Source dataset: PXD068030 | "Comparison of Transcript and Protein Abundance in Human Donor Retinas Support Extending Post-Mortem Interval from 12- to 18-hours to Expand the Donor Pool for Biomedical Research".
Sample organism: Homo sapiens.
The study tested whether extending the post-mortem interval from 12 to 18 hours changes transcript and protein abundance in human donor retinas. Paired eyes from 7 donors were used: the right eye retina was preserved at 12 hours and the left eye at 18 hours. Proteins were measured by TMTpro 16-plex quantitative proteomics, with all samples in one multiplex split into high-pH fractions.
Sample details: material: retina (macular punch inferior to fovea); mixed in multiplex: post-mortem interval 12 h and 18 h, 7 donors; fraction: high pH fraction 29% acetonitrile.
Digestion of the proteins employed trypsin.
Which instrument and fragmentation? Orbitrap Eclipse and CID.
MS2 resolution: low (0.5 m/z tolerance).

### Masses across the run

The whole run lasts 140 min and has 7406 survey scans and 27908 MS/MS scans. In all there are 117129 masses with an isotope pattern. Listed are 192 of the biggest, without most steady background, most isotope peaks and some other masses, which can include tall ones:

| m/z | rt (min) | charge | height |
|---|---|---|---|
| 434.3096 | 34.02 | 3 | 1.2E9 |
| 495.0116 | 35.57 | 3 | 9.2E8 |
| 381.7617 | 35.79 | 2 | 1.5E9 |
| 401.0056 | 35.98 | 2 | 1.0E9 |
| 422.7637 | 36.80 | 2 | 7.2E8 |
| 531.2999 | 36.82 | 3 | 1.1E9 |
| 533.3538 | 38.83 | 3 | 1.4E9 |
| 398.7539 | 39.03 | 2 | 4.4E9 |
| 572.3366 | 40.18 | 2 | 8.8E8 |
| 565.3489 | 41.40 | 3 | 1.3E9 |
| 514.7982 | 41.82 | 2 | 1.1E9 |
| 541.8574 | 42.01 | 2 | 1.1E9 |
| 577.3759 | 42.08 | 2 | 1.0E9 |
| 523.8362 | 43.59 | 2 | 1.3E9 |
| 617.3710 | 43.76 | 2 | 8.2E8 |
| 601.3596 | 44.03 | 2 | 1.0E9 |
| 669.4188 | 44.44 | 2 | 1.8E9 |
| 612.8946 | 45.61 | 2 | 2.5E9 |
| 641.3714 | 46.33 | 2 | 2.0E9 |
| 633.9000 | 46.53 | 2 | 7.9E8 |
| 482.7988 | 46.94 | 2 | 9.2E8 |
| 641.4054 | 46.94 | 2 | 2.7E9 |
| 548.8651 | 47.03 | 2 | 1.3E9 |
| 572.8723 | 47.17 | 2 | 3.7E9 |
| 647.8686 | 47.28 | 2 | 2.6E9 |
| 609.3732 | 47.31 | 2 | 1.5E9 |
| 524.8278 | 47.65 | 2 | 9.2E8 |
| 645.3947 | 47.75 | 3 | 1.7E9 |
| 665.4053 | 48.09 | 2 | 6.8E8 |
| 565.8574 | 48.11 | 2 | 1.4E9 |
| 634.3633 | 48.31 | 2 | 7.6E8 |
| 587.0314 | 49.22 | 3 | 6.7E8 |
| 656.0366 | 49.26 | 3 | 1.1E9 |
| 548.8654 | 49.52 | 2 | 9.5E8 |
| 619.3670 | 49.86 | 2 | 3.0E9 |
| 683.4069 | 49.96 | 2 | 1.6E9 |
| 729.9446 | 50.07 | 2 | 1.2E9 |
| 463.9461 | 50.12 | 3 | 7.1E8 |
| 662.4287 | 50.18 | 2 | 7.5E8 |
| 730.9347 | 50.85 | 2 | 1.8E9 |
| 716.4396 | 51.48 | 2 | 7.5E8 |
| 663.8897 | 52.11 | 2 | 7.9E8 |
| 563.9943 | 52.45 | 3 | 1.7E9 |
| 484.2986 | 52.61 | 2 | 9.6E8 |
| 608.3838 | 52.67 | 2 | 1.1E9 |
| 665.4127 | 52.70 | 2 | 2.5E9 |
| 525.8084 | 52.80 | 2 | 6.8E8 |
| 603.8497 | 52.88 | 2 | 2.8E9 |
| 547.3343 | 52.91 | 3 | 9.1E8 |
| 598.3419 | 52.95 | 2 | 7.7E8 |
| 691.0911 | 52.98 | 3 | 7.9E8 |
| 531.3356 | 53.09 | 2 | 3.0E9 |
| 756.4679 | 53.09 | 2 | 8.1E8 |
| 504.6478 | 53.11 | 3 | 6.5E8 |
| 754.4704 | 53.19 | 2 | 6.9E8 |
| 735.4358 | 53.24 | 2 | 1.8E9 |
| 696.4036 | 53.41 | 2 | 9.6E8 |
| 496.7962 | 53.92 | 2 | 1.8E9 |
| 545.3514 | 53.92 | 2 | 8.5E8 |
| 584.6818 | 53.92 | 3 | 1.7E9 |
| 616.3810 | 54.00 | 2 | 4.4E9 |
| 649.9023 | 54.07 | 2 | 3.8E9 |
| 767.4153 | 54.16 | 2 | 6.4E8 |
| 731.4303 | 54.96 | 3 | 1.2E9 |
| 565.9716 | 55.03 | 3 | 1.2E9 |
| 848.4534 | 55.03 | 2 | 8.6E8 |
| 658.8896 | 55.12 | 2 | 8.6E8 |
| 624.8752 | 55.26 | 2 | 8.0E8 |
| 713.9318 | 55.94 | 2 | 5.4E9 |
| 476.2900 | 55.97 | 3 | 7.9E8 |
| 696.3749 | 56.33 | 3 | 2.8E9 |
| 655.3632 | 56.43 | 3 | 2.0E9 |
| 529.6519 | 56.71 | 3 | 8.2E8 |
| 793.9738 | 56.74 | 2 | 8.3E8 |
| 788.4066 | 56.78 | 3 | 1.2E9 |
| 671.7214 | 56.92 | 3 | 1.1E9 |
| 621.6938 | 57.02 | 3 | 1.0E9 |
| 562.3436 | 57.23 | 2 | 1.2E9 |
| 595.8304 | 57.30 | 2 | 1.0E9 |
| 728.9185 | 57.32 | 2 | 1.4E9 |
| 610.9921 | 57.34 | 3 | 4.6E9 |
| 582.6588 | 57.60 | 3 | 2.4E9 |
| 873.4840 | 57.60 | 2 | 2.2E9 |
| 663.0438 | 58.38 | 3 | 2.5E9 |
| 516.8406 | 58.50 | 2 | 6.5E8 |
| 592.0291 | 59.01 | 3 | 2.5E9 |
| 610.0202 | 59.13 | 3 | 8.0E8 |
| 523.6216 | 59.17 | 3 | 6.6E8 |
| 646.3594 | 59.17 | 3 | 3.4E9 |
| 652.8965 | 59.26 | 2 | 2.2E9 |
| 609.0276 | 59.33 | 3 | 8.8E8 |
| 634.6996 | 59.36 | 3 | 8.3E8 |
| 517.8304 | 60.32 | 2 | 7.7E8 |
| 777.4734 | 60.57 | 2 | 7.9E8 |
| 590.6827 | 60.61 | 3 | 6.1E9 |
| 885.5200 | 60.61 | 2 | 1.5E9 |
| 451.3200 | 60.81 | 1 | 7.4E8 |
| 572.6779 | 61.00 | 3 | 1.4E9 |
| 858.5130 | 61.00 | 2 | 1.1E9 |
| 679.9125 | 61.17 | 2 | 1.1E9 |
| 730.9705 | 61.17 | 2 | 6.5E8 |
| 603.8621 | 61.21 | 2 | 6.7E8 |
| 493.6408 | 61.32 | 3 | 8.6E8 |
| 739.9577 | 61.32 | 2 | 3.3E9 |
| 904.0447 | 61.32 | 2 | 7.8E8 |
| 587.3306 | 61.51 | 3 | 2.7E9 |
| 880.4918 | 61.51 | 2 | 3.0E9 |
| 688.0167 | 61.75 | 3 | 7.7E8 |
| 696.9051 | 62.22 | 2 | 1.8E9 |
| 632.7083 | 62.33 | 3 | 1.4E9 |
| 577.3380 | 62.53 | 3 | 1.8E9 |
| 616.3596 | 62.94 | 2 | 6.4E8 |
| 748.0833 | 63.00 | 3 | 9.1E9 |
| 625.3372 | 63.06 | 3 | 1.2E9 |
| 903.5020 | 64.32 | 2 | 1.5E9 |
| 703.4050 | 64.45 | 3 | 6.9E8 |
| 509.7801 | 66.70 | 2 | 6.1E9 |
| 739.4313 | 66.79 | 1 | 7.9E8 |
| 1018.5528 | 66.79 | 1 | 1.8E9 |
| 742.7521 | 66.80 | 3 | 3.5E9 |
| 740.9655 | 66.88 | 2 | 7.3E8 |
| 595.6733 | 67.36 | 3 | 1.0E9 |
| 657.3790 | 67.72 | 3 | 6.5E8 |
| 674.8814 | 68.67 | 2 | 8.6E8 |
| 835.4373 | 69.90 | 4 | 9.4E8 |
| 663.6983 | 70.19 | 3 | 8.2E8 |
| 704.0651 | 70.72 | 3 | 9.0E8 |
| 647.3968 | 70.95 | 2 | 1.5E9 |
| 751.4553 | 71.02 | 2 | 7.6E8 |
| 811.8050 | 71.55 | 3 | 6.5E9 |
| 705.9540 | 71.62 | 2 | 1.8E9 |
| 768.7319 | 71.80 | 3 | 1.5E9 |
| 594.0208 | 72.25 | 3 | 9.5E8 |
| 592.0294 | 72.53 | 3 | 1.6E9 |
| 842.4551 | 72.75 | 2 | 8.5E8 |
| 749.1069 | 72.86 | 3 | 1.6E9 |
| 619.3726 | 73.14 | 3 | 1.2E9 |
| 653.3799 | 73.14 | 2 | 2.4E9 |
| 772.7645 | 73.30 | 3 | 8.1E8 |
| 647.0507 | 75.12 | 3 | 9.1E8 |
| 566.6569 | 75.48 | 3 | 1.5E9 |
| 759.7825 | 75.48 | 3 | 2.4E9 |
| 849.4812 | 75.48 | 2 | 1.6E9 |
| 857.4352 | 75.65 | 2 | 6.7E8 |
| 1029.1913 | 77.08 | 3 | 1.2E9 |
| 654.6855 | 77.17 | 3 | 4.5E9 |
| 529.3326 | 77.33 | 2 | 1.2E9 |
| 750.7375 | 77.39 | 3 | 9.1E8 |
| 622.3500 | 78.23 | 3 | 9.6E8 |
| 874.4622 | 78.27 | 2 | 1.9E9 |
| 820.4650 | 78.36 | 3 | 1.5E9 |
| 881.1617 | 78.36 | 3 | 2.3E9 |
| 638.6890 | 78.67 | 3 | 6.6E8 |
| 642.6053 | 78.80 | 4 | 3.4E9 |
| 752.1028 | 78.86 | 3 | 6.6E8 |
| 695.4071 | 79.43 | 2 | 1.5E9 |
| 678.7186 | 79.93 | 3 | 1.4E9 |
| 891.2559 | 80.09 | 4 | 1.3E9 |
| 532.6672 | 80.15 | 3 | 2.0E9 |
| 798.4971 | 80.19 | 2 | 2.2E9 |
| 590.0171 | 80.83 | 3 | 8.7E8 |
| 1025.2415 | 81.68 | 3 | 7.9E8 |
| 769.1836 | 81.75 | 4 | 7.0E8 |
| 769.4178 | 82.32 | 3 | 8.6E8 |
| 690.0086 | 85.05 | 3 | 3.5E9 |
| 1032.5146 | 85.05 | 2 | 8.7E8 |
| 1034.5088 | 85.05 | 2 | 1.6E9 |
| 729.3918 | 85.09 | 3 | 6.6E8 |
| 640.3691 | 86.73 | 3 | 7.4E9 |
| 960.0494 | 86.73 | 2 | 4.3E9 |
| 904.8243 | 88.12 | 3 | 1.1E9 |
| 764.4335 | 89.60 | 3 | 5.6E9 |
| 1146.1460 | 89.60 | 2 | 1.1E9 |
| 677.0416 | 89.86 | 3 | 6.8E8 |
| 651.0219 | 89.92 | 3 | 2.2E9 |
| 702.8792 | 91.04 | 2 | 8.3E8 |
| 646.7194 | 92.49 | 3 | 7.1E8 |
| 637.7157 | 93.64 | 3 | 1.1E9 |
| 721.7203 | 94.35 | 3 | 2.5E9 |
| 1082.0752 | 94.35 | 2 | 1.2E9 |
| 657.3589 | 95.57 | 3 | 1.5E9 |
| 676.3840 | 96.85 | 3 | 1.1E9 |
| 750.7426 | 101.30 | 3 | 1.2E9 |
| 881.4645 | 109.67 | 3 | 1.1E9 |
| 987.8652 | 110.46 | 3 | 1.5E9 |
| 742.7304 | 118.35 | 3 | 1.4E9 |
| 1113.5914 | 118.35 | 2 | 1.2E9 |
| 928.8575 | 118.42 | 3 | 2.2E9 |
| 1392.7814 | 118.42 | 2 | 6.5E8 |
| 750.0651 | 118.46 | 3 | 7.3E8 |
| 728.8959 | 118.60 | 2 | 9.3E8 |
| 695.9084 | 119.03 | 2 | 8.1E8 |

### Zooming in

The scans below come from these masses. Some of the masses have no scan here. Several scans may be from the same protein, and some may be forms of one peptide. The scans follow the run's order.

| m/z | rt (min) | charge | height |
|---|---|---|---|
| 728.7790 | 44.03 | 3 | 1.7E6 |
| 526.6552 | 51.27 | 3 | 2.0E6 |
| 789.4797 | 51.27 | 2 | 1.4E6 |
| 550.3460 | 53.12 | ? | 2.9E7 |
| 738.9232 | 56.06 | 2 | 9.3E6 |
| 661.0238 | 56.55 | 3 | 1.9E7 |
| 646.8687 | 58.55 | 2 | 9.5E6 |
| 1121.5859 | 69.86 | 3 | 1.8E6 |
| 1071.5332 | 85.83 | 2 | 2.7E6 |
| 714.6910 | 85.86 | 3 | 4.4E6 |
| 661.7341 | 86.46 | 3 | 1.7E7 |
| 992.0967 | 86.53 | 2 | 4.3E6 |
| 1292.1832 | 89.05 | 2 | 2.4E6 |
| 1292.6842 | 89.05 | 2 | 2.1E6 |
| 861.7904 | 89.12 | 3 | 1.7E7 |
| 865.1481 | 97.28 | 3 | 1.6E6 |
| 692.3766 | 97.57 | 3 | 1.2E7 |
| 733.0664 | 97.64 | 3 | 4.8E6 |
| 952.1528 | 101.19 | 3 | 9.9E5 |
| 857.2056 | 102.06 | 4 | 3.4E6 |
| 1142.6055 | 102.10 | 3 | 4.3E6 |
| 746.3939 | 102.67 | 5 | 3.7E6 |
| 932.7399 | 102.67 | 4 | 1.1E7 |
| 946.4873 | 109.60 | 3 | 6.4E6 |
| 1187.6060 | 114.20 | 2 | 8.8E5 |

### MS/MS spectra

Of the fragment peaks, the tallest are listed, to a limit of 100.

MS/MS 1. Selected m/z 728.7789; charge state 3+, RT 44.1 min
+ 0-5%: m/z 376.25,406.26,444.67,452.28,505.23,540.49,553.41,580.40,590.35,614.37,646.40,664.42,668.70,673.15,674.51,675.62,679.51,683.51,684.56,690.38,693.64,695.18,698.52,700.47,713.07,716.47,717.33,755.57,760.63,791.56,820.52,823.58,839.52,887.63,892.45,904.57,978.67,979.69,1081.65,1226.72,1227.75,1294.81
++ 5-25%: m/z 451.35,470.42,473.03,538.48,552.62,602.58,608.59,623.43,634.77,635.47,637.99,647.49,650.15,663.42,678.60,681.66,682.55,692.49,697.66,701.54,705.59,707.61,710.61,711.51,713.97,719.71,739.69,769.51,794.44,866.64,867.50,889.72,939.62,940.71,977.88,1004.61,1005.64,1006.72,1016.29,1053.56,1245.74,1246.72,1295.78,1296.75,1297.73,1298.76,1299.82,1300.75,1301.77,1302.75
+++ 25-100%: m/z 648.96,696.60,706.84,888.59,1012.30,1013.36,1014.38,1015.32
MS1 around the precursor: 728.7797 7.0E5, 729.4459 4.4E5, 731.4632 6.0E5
Best candidate: [TMTpro]-TTK[TMTpro]PPYPGSPVK[TMTpro], probability 0.99
Source protein: MAP7 domain-containing protein 2 (MAP7D2, Q96T17)
Peaks accounted for: 451.35 (y1) | 647.49 (y3) | 791.56 (y5) | 888.59 (y6) | 1245.74 (y9) | 623.43 (y9^2) | 839.52 (y10^2) | 406.26 (b1) | 939.62 (b3) | 470.42 (b3^2) | 1296.75 (b6) | 648.96 (b6^2) | 769.51 (b9^2) | 716.47 (y4-18) | 452.28 (y1 isotope) | 889.72 (y6 isotope) | 940.71 (b3 isotope) | 1246.72 (y9 isotope) | 1297.73 (b6 isotope)

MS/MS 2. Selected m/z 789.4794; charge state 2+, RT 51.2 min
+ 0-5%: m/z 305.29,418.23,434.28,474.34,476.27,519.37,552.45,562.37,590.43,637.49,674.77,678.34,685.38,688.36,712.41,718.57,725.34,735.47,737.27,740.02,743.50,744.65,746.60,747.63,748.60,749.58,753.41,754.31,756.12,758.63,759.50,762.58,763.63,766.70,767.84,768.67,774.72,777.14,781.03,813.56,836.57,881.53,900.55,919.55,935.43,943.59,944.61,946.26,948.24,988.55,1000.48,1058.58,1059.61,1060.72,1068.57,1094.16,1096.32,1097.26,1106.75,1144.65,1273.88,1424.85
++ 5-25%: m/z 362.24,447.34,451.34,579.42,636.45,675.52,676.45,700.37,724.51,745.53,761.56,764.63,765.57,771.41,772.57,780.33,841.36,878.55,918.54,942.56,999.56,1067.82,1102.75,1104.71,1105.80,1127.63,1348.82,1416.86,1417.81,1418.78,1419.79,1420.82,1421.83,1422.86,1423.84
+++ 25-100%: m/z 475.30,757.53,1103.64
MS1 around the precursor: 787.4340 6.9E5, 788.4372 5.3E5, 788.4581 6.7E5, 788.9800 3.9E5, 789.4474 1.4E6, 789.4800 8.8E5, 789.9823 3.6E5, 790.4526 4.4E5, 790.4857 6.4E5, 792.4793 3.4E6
Best candidate: [TMTpro]-GIPQLEGQK[TMTpro], probability 0.99
Source protein: E3 ubiquitin-protein ligase UBR1 (UBR1, Q8IWV7)
Peaks accounted for: 451.34 (y1) | 579.42 (y2) | 636.45 (y3) | 765.57 (y4) | 878.55 (y5) | 1103.64 (y7) | 362.24 (b1) | 475.30 (b2) | 700.37 (b4) | 813.56 (b5) | 942.56 (b6) | 999.56 (b7) | 1127.63 (b8) | 434.28 (y1-17) | 562.37 (y2-17) | 988.55 (y6-18) | 447.34 (a2) | 476.27 (b2 isotope) | 637.49 (y3 isotope) | 766.70 (y4 isotope) | 943.59 (b6 isotope) | 1000.48 (b7 isotope) | 1104.71 (y7 isotope)

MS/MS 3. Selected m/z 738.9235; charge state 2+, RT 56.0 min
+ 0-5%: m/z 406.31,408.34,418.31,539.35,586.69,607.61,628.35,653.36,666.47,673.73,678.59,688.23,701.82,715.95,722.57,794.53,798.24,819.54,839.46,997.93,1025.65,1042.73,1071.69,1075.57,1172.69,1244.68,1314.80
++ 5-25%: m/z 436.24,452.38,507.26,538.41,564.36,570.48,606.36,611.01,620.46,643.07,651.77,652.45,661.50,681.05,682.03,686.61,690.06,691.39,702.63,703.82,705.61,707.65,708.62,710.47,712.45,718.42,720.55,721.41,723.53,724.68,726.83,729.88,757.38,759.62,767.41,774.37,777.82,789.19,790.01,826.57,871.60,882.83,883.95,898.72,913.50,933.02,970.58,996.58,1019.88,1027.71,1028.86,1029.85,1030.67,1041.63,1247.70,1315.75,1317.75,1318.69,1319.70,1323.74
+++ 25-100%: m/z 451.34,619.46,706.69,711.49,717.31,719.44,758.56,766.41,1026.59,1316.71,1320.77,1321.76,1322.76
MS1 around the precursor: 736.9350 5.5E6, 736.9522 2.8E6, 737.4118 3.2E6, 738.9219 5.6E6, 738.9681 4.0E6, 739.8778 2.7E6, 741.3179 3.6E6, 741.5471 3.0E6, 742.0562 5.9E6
Best candidate: [TMTpro]-MAGSDFIK[TMTpro], probability 0.99
Source protein: Deoxyribose-phosphate aldolase (DERA, Q9Y315)
Peaks accounted for: 451.34 (y1) | 711.49 (y3) | 826.57 (y4) | 970.58 (y6) | 1041.63 (y7) | 436.24 (b1) | 507.26 (b2) | 766.41 (b5) | 1026.59 (b7) | 408.34 (a1) | 564.36 (b3 or y2) | 913.50 (b6 or y5) | 729.88 (parent-18^2) | 452.38 (y1 isotope) | 712.45 (y3 isotope) | 767.41 (b5 isotope) | 1027.71 (b7 isotope) | 1042.73 (y7 isotope)

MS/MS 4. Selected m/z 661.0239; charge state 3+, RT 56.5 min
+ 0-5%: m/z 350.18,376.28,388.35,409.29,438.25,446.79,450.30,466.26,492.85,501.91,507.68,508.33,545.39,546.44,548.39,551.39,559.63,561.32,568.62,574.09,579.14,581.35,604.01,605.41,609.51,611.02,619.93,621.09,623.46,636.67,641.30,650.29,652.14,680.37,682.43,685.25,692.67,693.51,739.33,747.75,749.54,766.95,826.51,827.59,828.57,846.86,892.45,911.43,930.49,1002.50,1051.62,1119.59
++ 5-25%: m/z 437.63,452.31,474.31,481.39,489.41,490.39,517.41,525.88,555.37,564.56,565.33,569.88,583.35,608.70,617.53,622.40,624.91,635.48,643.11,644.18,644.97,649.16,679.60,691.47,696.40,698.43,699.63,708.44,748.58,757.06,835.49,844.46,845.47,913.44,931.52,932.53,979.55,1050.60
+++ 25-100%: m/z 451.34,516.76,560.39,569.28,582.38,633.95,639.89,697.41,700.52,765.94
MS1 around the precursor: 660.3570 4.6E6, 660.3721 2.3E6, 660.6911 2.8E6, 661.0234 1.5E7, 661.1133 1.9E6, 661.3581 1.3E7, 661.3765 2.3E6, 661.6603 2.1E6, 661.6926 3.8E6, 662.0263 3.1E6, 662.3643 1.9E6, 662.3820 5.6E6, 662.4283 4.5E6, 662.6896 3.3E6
Best candidate: [TMTpro]-ALATSSGSASFDMK[TMTpro], probability 0.99
Source protein: Pseudouridine-5'-phosphatase (PUDP, Q08623)
Peaks accounted for: 451.34 (y1) | 582.38 (y2) | 697.41 (y3) | 844.46 (y4) | 931.52 (y5) | 1002.50 (y6) | 376.28 (b1) | 489.41 (b2) | 560.39 (b3) | 748.58 (b5) | 835.49 (b6) | 892.45 (b7) | 979.55 (b8) | 490.39 (b8^2) | 1050.60 (b9) | 525.88 (b9^2) | 569.28 (b10^2) | 643.11 (b11^2) | 700.52 (b12^2) | 765.94 (b13^2) | 826.51 (y4-18) | 481.39 (b8-18^2) | 516.76 (b9-18^2) | 633.95 (b11-18^2) | 691.47 (b12-18^2) | 757.06 (b13-18^2) | 452.31 (y1 isotope) | 561.32 (b3 isotope) | 583.35 (y2 isotope) | 698.43 (y3 isotope) | 749.54 (b5 isotope) | 827.59 (y4-18 isotope) | 845.47 (y4 isotope) | 932.53 (y5 isotope) | 1051.62 (b9 isotope)

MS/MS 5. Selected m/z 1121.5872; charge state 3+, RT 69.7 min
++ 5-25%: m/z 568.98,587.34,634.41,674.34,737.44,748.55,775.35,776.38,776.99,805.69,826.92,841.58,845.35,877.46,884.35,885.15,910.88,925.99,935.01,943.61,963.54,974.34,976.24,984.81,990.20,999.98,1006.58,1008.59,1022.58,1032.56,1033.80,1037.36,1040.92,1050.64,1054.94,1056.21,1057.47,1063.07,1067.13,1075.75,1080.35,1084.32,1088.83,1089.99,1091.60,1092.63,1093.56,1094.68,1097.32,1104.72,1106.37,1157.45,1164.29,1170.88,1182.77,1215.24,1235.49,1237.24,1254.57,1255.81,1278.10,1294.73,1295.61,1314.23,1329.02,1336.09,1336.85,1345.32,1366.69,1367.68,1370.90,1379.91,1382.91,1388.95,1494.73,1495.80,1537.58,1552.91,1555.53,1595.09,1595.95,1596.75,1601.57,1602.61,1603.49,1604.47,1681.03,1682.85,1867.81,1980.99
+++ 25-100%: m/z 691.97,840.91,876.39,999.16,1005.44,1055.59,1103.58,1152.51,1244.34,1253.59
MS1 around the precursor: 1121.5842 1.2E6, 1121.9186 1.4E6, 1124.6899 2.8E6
Best candidate: [TMTpro]-K[TMTpro]GTLGAMDLGGASTQITFETTSPAEDR, probability 0.99
Source protein: Ectonucleoside triphosphate diphosphohydrolase 2 (ENTPD2, Q9Y5L3)
Peaks accounted for: 587.34 (y5) | 674.34 (y6) | 775.35 (y7) | 876.39 (y8) | 1005.44 (y9) | 1152.51 (y10) | 1253.59 (y11) | 1366.69 (y12) | 1494.73 (y13) | 1682.85 (y15) | 1867.81 (y18) | 1980.99 (y19) | 737.44 (b1) | 1008.59 (b4) | 568.98 (b6^2) | 634.41 (b7^2) | 1382.91 (b8) | 691.97 (b8^2) | 1495.80 (b9) | 1552.91 (b10) | 776.99 (b10^2) | 805.69 (b11^2) | 1681.03 (b12) | 999.16 (b15^2) | 1055.59 (b16^2) | 1106.37 (b17^2) | 1244.34 (b19^2) | 1294.73 (b20^2) | 1345.32 (b21^2) | 1388.95 (b22^2) | 1537.58 (b25^2) | 1595.09 (b26^2) | 990.20 (b15-18^2) | 1097.32 (b17-18^2) | 1170.88 (b18-18^2) | 1379.91 (b22-18^2) | 776.38 (y7 isotope) | 1006.58 (y9 isotope) | 1254.57 (y11 isotope) | 1367.68 (y12 isotope)

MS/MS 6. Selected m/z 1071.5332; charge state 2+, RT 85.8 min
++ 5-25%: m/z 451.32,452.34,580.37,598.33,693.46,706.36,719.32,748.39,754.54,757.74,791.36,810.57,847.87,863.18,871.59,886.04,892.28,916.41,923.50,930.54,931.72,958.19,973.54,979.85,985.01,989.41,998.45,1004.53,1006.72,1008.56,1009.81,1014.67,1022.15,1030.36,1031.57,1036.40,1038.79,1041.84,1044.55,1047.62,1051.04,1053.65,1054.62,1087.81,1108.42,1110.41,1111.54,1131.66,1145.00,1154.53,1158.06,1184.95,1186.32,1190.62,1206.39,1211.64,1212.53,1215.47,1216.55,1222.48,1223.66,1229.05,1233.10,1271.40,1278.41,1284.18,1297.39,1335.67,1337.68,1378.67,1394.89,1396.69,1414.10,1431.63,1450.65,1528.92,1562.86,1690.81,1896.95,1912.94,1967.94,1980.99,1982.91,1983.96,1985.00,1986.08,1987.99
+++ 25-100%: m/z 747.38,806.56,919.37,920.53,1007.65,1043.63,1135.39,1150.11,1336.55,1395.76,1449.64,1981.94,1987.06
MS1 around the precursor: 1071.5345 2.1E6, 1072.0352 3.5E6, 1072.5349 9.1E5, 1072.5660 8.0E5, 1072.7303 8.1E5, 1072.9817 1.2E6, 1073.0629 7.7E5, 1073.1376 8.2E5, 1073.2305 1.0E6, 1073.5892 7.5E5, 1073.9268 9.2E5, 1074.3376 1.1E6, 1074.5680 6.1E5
Best candidate: [TMTpro]-FQILNSSEGDWWEAR, probability 0.99
Source protein: Tyrosine-protein kinase Fyn (FYN, P06241)
Peaks accounted for: 747.38 (y5) | 919.37 (y7) | 1135.39 (y9) | 1222.48 (y10) | 1336.55 (y11) | 1449.64 (y12) | 1562.86 (y13) | 1690.81 (y14) | 452.34 (b1) | 580.37 (b2) | 693.46 (b3) | 806.56 (b4) | 920.53 (b5) | 1007.65 (b6) | 1223.66 (b8) | 1395.76 (b10) | 1896.95 (b13) | 1967.94 (b14) | 1431.63 (y12-18) | 1378.67 (b10-17) | 748.39 (y5 isotope) | 1008.56 (b6 isotope) | 1337.68 (y11 isotope) | 1396.69 (b10 isotope) | 1450.65 (y12 isotope)

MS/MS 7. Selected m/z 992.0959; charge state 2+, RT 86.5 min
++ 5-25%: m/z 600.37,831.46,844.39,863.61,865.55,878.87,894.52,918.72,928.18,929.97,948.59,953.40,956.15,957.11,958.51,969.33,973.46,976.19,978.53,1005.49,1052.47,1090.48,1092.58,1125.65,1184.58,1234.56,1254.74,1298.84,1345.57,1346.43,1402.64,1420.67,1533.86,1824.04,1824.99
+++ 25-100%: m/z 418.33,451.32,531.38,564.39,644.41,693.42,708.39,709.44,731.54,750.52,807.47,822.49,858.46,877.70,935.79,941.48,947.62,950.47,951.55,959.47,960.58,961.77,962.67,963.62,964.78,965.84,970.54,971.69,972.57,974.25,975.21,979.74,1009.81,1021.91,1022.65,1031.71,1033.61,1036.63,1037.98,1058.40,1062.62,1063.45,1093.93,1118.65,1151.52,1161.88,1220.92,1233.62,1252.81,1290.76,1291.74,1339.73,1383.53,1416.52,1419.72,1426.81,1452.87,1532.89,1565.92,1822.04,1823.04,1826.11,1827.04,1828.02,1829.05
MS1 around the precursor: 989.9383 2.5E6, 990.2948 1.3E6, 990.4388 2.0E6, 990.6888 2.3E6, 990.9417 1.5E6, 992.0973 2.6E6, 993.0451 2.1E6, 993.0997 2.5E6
Best candidate: [TMTpro]-LILSTDTLEELK[TMTpro], probability 0.99
Source protein: Ubiquinol-cytochrome c reductase complex assembly factor 2 (UQCC2, Q9BRT2)
Peaks accounted for: 451.32 (y1) | 564.39 (y2) | 693.42 (y3) | 822.49 (y4) | 1036.63 (y6) | 1151.52 (y7) | 1252.81 (y8) | 1339.73 (y9) | 1452.87 (y10) | 1565.92 (y11) | 418.33 (b1) | 531.38 (b2) | 644.41 (b3) | 731.54 (b4) | 947.62 (b6) | 1290.76 (b9) | 1419.72 (b10) | 1532.89 (b11) | 948.59 (b6 isotope) | 1291.74 (b9 isotope) | 1420.67 (b10 isotope) | 1533.86 (b11 isotope)

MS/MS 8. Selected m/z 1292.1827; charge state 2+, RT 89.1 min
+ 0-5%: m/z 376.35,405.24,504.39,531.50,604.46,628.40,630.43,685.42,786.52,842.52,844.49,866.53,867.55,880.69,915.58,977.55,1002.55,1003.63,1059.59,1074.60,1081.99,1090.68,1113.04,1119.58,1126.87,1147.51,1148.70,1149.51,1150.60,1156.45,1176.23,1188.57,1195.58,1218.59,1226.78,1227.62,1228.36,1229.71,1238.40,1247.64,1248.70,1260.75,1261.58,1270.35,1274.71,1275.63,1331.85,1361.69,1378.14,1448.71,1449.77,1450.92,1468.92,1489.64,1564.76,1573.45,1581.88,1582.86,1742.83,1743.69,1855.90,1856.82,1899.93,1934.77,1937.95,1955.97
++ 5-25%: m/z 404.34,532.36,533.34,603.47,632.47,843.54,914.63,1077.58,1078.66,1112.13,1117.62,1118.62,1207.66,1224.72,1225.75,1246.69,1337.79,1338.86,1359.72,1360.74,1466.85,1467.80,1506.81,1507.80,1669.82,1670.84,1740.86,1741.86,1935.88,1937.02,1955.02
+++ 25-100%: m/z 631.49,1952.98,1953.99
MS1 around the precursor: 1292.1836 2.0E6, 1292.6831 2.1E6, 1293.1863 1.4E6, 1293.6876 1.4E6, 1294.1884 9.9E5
Best candidate: [TMTpro]-VQVPNC[Carbamidomethyl]DEIFYAGTGNLLLR, probability 0.99
Source protein: Coatomer subunit alpha (COPA, P53621)
Peaks accounted for: 685.42 (y6) | 786.52 (y7) | 843.54 (y8) | 914.63 (y9) | 1077.58 (y10) | 1224.72 (y11) | 1337.79 (y12) | 1466.85 (y13) | 1581.88 (y14) | 1741.86 (y15) | 1855.90 (y16) | 1952.98 (y17) | 1090.68 (y19^2) | 404.34 (b1) | 532.36 (b2) | 631.49 (b3) | 842.52 (b5) | 1002.55 (b6) | 1117.62 (b7) | 1246.69 (b8) | 1359.72 (b9) | 1506.81 (b10) | 1669.82 (b11) | 1740.86 (b12) | 1955.97 (b15) | 1207.66 (y11-17) | 1564.76 (y14-17) | 1935.88 (y17-17) | 376.35 (a1) | 504.39 (a2) | 603.47 (a3) | 405.24 (b1 isotope) | 533.34 (b2 isotope) | 632.47 (b3 isotope) | 844.49 (y8 isotope) | 915.58 (y9 isotope) | 1003.63 (b6 isotope) | 1078.66 (y10 isotope) | 1118.62 (b7 isotope) | 1225.75 (y11 isotope) | 1247.64 (b8 isotope) | 1360.74 (b9 isotope) | 1467.80 (y13 isotope) | 1507.80 (b10 isotope) | 1582.86 (y14 isotope) | 1670.84 (b11 isotope) | 1742.83 (y15 isotope) | 1856.82 (y16 isotope) | 1937.02 (y17-17 isotope) | 1953.99 (y17 isotope)

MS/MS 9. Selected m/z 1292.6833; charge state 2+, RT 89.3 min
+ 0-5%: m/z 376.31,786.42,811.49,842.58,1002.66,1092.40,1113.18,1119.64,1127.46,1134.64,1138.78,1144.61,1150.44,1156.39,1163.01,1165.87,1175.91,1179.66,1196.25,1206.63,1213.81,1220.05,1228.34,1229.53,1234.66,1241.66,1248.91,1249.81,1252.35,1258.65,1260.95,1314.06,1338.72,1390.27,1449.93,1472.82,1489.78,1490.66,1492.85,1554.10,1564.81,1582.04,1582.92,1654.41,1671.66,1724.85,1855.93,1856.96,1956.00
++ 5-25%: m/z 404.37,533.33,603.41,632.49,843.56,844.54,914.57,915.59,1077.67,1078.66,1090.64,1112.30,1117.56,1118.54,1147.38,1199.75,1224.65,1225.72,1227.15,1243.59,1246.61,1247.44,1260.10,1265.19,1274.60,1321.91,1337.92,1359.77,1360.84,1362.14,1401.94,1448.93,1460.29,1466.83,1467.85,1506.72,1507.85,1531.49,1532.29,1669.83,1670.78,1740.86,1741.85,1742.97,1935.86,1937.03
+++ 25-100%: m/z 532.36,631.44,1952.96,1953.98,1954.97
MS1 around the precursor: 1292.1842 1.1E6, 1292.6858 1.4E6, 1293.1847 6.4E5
Best candidate: [TMTpro]-VQVPNC[Carbamidomethyl]DEIFYAGTGNLLLR isolated at M+1, probability 0.99
Source protein: Coatomer subunit alpha (COPA, P53621)
Peaks accounted for: 786.42 (y7) | 843.56 (y8) | 914.57 (y9) | 1077.67 (y10) | 1224.65 (y11) | 1337.92 (y12) | 1466.83 (y13) | 1741.85 (y15) | 1855.93 (y16) | 1952.96 (y17) | 1090.64 (y19^2) | 404.37 (b1) | 532.36 (b2) | 631.44 (b3) | 842.58 (b5) | 1002.66 (b6) | 1117.56 (b7) | 1246.61 (b8) | 1359.77 (b9) | 1506.72 (b10) | 1669.83 (b11) | 1740.86 (b12) | 1956.00 (b15) | 1206.63 (y11-18) | 1564.81 (y14-17) | 1724.85 (y15-17) | 1935.86 (y17-17) | 1229.53 (b8-17) | 1489.78 (b10-17) | 376.31 (a1) | 603.41 (a3) | 533.33 (b2 isotope) | 632.49 (b3 isotope) | 844.54 (y8 isotope) | 915.59 (y9 isotope) | 1078.66 (y10 isotope) | 1118.54 (b7 isotope) | 1225.72 (y11 isotope) | 1247.44 (b8 isotope) | 1338.72 (y12 isotope) | 1360.84 (b9 isotope) | 1467.85 (y13 isotope) | 1490.66 (b10-17 isotope) | 1507.85 (b10 isotope) | 1670.78 (b11 isotope) | 1742.97 (y15 isotope) | 1856.96 (y16 isotope) | 1937.03 (y17-17 isotope) | 1953.98 (y17 isotope)

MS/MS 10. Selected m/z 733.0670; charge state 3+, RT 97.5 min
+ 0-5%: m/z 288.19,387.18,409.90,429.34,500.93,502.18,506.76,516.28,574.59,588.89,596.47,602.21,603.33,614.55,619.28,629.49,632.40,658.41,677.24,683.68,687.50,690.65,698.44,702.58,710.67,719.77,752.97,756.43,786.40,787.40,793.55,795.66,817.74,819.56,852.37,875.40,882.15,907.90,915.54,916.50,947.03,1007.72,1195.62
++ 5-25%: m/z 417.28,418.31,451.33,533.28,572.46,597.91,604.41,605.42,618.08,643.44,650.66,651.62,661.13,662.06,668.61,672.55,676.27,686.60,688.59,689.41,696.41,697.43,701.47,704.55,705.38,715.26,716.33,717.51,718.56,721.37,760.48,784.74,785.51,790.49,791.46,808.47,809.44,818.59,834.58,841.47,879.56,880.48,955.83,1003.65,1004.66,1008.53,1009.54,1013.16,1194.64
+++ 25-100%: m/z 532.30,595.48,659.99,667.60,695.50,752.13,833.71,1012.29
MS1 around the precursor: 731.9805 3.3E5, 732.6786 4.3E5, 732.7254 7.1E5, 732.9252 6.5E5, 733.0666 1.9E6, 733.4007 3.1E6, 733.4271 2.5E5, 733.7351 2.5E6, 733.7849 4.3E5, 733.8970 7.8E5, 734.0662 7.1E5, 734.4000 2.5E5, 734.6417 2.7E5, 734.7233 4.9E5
Best candidate: [TMTpro]-SLVLTGQWEALYDEIR, probability 0.99
Source protein: Deoxyribose-phosphate aldolase (DERA, Q9Y315)
Peaks accounted for: 288.19 (y2) | 417.28 (y3) | 532.30 (y4) | 808.47 (y6) | 879.56 (y7) | 1008.53 (y8) | 1194.64 (y9) | 597.91 (y9^2) | 604.41 (b3) | 717.51 (b4) | 818.59 (b5) | 1003.65 (b7) | 595.48 (b8^2) | 659.99 (b9^2) | 752.13 (b11^2) | 833.71 (b12^2) | 955.83 (b14^2) | 1012.29 (b15^2) | 790.49 (y6-18) | 695.50 (b10^2 or y5) | 533.28 (y4 isotope) | 605.42 (b3 isotope) | 718.56 (b4 isotope) | 809.44 (y6 isotope) | 819.56 (b5 isotope) | 880.48 (y7 isotope) | 1004.66 (b7 isotope) | 1009.54 (y8 isotope) | 1195.62 (y9 isotope)

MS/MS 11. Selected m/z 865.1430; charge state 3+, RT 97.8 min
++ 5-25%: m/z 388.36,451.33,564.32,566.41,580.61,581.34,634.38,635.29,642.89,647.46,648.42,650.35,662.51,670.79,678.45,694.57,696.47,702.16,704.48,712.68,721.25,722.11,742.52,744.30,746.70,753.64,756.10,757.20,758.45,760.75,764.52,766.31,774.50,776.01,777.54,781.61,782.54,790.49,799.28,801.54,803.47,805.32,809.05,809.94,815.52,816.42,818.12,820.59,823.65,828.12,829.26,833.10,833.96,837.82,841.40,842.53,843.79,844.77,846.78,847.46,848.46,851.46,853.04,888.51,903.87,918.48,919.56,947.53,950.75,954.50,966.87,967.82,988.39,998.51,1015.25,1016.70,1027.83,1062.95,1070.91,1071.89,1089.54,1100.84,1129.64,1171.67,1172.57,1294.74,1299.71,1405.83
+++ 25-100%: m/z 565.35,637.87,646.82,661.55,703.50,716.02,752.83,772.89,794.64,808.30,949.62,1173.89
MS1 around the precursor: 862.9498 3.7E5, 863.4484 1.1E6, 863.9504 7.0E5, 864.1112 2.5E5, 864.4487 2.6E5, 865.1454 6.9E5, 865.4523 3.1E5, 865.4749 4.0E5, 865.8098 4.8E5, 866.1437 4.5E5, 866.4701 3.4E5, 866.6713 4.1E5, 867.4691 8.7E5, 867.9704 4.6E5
Best candidate: [TMTpro]-AVVSEEPIYIVTEYMNK[TMTpro], probability 0.99
Source protein: Tyrosine-protein kinase Fyn (FYN, P06241)
Peaks accounted for: 451.33 (y1) | 696.47 (y3) | 1089.54 (y6) | 661.55 (b4) | 790.49 (b5) | 919.56 (b6) | 1016.70 (b7) | 1129.64 (b8) | 646.82 (b9^2) | 1405.83 (b10) | 703.50 (b10^2) | 752.83 (b11^2) | 803.47 (b12^2) | 949.62 (b14^2) | 1015.25 (b15^2) | 678.45 (y3-18) | 842.53 (y4-17) | 1171.67 (y7-17) | 1100.84 (y16-18^2) | 694.57 (b10-18^2) | 794.64 (b12-18^2) | 565.35 (y2 or b8^2) | 662.51 (b4 isotope) | 1172.57 (y7-17 isotope)

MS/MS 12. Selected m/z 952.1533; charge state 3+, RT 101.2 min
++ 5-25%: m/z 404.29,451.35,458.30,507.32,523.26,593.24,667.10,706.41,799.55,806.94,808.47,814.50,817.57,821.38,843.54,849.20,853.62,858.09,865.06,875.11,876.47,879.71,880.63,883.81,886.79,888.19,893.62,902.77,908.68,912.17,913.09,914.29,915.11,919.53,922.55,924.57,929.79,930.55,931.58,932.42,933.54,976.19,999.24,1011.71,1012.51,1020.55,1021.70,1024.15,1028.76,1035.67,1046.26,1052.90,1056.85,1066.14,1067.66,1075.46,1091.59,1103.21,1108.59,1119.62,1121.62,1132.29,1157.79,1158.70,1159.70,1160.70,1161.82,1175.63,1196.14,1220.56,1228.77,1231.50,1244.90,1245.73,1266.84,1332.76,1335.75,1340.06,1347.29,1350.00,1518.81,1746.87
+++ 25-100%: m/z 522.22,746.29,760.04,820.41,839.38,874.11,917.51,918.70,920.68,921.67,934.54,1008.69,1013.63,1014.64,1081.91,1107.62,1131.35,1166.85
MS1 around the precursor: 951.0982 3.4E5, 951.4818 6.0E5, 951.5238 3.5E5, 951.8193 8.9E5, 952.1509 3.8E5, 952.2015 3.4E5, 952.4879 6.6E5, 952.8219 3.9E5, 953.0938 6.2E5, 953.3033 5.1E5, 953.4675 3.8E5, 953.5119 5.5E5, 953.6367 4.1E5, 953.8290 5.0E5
Best candidate: [TMTpro]-VAPNDLVFDGWDISSLNLAEAM[Oxidation]R isolated at M+1, probability 0.99
Source protein: Inositol-3-phosphate synthase 1 (ISYNA1, Q9NPH2)
Peaks accounted for: 522.22 (y4) | 593.24 (y5) | 706.41 (y6) | 820.41 (y7) | 933.54 (y8) | 1020.55 (y9) | 1107.62 (y10) | 1220.56 (y11) | 1335.75 (y12) | 404.29 (b1) | 1013.63 (b7) | 1160.70 (b8) | 1332.76 (b10) | 1518.81 (b11) | 760.04 (b11^2) | 817.57 (b12^2) | 1746.87 (b13) | 874.11 (b13^2) | 917.51 (b14^2) | 1131.35 (b18^2) | 1166.85 (b19^2) | 1266.84 (b21^2) | 865.06 (b13-18^2) | 1008.69 (b16-18^2) | 1157.79 (b19-18^2) | 523.26 (y4 isotope) | 821.38 (y7 isotope) | 1014.64 (b7 isotope) | 1021.70 (y9 isotope) | 1108.59 (y10 isotope)

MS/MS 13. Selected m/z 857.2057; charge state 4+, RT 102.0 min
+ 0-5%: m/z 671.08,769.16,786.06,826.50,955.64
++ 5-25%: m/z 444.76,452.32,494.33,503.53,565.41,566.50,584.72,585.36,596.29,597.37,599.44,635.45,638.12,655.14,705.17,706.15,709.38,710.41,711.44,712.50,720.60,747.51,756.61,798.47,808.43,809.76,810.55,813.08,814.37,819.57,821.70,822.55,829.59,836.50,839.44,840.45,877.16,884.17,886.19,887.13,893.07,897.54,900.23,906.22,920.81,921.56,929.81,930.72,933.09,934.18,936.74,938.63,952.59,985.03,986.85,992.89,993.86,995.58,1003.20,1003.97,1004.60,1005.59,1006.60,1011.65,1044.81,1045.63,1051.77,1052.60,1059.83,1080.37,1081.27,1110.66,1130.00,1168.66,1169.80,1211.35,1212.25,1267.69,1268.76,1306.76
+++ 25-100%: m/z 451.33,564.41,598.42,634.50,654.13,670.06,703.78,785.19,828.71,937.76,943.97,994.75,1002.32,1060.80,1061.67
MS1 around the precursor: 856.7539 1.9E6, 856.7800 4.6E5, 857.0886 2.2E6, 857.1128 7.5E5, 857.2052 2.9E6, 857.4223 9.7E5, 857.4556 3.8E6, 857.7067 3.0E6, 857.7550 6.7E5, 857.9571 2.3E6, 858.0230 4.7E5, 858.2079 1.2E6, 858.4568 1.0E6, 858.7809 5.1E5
Best candidate: [TMTpro]-SLDAQSVYVATDSESYVPELQQLFK[TMTpro], probability 0.99
Source protein: GDP-fucose protein O-fucosyltransferase 1 (POFUT1, Q9H488)
Peaks accounted for: 451.33 (y1) | 598.42 (y2) | 711.44 (y3) | 839.44 (y4) | 1306.76 (y8) | 654.13 (y8^2) | 703.78 (y9^2) | 785.19 (y10^2) | 828.71 (y11^2) | 893.07 (y12^2) | 936.74 (y13^2) | 1044.81 (y15^2) | 1080.37 (y16^2) | 1211.35 (y18^2) | 819.57 (b5) | 1005.59 (b7) | 1168.66 (b8) | 1267.69 (b9) | 821.70 (b13^2) | 886.19 (b14^2) | 929.81 (b15^2) | 1060.80 (b17^2) | 877.16 (b14-18^2) | 1002.32 (b16-18^2) | 452.32 (y1 isotope) | 599.44 (y2 isotope) | 712.50 (y3 isotope) | 840.45 (y4 isotope) | 1006.60 (b7 isotope) | 1268.76 (b9 isotope)

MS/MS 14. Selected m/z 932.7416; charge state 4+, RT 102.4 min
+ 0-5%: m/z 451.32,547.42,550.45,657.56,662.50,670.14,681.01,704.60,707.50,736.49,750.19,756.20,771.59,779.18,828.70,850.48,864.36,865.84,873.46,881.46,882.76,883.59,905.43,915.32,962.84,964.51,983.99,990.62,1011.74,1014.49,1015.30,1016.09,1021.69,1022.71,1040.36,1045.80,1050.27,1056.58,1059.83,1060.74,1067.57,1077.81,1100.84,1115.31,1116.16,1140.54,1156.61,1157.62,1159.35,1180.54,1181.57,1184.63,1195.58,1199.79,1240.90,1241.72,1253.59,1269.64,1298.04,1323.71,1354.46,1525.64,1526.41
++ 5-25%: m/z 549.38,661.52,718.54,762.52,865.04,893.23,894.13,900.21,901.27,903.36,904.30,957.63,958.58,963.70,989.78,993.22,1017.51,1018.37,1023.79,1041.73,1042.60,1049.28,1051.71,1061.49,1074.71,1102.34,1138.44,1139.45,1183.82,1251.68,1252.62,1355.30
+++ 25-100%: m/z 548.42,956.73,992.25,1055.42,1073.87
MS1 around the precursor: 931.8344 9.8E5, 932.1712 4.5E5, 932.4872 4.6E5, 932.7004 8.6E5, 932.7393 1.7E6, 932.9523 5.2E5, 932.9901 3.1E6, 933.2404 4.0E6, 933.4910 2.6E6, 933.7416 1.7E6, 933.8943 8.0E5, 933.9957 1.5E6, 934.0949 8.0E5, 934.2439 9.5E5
Best candidate: [TMTpro]-ADIIHAC[Carbamidomethyl]DIVEDAAIAYGYNNIQMTLPK[TMTpro], probability 0.99
Source protein: Phenylalanine--tRNA ligase beta subunit (FARSB, Q9NSD9)
Peaks accounted for: 451.32 (y1) | 548.42 (y2) | 661.52 (y3) | 762.52 (y4) | 1021.69 (y6) | 900.21 (b14^2) | 956.73 (b15^2) | 992.25 (b16^2) | 1073.87 (b17^2) | 549.38 (y2 isotope) | 662.50 (y3 isotope) | 1022.71 (y6 isotope)

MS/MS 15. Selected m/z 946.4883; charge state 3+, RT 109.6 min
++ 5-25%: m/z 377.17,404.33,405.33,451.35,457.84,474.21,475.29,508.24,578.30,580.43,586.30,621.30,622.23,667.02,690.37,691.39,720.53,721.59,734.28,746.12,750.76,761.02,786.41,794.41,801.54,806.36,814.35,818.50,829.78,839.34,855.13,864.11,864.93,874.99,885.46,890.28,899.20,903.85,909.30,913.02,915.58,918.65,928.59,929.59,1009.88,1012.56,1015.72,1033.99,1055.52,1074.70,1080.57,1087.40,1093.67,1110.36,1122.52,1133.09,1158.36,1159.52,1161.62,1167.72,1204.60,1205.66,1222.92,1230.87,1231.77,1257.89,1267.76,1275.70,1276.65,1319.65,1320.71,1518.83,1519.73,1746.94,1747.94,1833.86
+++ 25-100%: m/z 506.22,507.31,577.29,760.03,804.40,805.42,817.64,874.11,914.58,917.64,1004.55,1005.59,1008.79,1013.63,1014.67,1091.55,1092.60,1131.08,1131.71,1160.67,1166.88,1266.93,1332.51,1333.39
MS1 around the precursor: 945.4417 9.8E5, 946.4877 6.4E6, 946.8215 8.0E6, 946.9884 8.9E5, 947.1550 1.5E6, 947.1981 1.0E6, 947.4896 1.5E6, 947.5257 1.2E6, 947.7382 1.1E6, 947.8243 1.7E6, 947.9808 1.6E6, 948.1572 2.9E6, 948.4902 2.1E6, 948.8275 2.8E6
Best candidate: [TMTpro]-VAPNDLVFDGWDISSLNLAEAMR, probability 0.99
Source protein: Inositol-3-phosphate synthase 1 (ISYNA1, Q9NPH2)
Peaks accounted for: 377.17 (y3) | 506.22 (y4) | 577.29 (y5) | 690.37 (y6) | 804.40 (y7) | 1004.55 (y9) | 1091.55 (y10) | 1204.60 (y11) | 1319.65 (y12) | 839.34 (y15^2) | 913.02 (y16^2) | 404.33 (b1) | 475.29 (b2) | 801.54 (b5) | 914.58 (b6) | 1013.63 (b7) | 1160.67 (b8) | 1275.70 (b9) | 667.02 (b10^2) | 1518.83 (b11) | 760.03 (b11^2) | 817.64 (b12^2) | 1746.94 (b13) | 874.11 (b13^2) | 1833.86 (b14) | 1074.70 (b17^2) | 1131.08 (b18^2) | 1166.88 (b19^2) | 1266.93 (b21^2) | 1332.51 (b22^2) | 786.41 (y7-18) | 1008.79 (b16-18^2) | 917.64 (b14^2 or y8) | 405.33 (b1 isotope) | 578.30 (y5 isotope) | 691.39 (y6 isotope) | 805.42 (y7 isotope) | 915.58 (b6 isotope) | 1005.59 (y9 isotope) | 1014.67 (b7 isotope) | 1092.60 (y10 isotope) | 1161.62 (b8 isotope) | 1205.66 (y11 isotope) | 1276.65 (b9 isotope) | 1320.71 (y12 isotope) | 1747.94 (b13 isotope)

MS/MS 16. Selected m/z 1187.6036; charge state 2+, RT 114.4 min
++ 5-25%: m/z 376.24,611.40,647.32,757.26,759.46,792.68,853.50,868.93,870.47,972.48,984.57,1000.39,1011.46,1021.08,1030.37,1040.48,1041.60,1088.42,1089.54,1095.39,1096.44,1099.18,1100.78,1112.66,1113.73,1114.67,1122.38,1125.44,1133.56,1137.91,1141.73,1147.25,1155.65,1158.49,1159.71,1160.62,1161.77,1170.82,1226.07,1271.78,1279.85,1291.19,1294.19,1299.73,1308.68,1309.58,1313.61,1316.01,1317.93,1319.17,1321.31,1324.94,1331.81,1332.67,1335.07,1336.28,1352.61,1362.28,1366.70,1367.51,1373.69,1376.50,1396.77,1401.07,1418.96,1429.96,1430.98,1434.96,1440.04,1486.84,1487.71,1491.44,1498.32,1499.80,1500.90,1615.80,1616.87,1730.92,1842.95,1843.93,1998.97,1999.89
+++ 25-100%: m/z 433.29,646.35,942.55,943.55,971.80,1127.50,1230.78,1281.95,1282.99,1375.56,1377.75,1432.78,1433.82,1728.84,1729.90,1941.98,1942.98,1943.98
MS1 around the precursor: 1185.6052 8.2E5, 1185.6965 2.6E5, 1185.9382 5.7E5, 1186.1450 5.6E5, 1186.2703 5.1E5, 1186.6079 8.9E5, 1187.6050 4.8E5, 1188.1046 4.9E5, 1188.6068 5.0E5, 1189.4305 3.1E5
Best candidate: [TMTpro]-FELTM[Oxidation]PC[Carbamidomethyl]SSLEINVGPFL, probability 0.99
Source protein: Phenylalanine--tRNA ligase beta subunit (FARSB, Q9NSD9)
Peaks accounted for: 376.24 (y3) | 433.29 (y4) | 646.35 (y6) | 759.46 (y7) | 1432.78 (y13) | 942.55 (b5) | 1373.69 (b9) | 1486.84 (b10) | 1615.80 (b11) | 1728.84 (b12) | 1842.95 (b13) | 1941.98 (b14) | 1998.97 (b15) | 870.47 (y8-18) | 984.57 (y9-17) | 647.32 (y6 isotope) | 943.55 (b5 isotope) | 1487.71 (b10 isotope) | 1729.90 (b12 isotope) | 1843.93 (b13 isotope) | 1942.98 (b14 isotope) | 1999.89 (b15 isotope)

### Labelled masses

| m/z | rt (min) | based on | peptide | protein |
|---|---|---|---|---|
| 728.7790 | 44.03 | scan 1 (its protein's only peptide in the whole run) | [TMTpro]-TTK[TMTpro]PPYPGSPVK[TMTpro] | MAP7D2 (rests on one peptide) |
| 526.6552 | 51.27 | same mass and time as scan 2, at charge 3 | [TMTpro]-GIPQLEGQK[TMTpro] | UBR1 |
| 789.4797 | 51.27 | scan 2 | [TMTpro]-GIPQLEGQK[TMTpro] | UBR1 |
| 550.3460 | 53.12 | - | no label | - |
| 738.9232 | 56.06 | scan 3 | [TMTpro]-MAGSDFIK[TMTpro] | DERA |
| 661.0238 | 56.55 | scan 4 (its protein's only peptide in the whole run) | [TMTpro]-ALATSSGSASFDMK[TMTpro] | PUDP (rests on one peptide) |
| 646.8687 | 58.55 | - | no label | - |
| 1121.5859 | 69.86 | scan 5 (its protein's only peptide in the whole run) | [TMTpro]-K[TMTpro]GTLGAMDLGGASTQITFETTSPAEDR | ENTPD2 (rests on one peptide) |
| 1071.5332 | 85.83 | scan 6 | [TMTpro]-FQILNSSEGDWWEAR | FYN |
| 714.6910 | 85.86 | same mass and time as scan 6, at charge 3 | [TMTpro]-FQILNSSEGDWWEAR | FYN |
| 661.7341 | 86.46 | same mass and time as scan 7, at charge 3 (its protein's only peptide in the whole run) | [TMTpro]-LILSTDTLEELK[TMTpro] | UQCC2 (rests on one peptide) |
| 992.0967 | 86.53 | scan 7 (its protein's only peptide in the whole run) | [TMTpro]-LILSTDTLEELK[TMTpro] | UQCC2 (rests on one peptide) |
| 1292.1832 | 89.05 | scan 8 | [TMTpro]-VQVPNC[Carbamidomethyl]DEIFYAGTGNLLLR | COPA |
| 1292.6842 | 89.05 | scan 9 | [TMTpro]-VQVPNC[Carbamidomethyl]DEIFYAGTGNLLLR isolated at M+1 | COPA |
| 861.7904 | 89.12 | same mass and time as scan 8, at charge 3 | [TMTpro]-VQVPNC[Carbamidomethyl]DEIFYAGTGNLLLR | COPA |
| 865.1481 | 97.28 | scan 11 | [TMTpro]-AVVSEEPIYIVTEYMNK[TMTpro] | FYN |
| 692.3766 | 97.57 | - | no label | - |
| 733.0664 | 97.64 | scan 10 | [TMTpro]-SLVLTGQWEALYDEIR | DERA |
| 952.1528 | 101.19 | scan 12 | [TMTpro]-VAPNDLVFDGWDISSLNLAEAM[Oxidation]R isolated at M+1 | ISYNA1 |
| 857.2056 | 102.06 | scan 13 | [TMTpro]-SLDAQSVYVATDSESYVPELQQLFK[TMTpro] | POFUT1 |
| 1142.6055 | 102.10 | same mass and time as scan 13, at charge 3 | [TMTpro]-SLDAQSVYVATDSESYVPELQQLFK[TMTpro] | POFUT1 |
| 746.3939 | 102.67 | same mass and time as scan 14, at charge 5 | [TMTpro]-ADIIHAC[Carbamidomethyl]DIVEDAAIAYGYNNIQMTLPK[TMTpro] | FARSB |
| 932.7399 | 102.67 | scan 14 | [TMTpro]-ADIIHAC[Carbamidomethyl]DIVEDAAIAYGYNNIQMTLPK[TMTpro] | FARSB |
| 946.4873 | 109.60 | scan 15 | [TMTpro]-VAPNDLVFDGWDISSLNLAEAMR | ISYNA1 |
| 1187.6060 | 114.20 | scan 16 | [TMTpro]-FELTM[Oxidation]PC[Carbamidomethyl]SSLEINVGPFL | FARSB |

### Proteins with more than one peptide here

- Scans 3 and 10: 2 peptides of Deoxyribose-phosphate aldolase (DERA, Q9Y315). These scans cover residues 161-176 and 211-218 of its 318 residues.
- Scans 6 and 11: 2 peptides of Tyrosine-protein kinase Fyn (FYN, P06241). These scans cover residues 109-123 and 331-347 of its 537 residues.
- Scans 14 and 16: 2 peptides of Phenylalanine--tRNA ligase beta subunit (FARSB, Q9NSD9). These scans cover residues 356-383 and 572-589 of its 589 residues.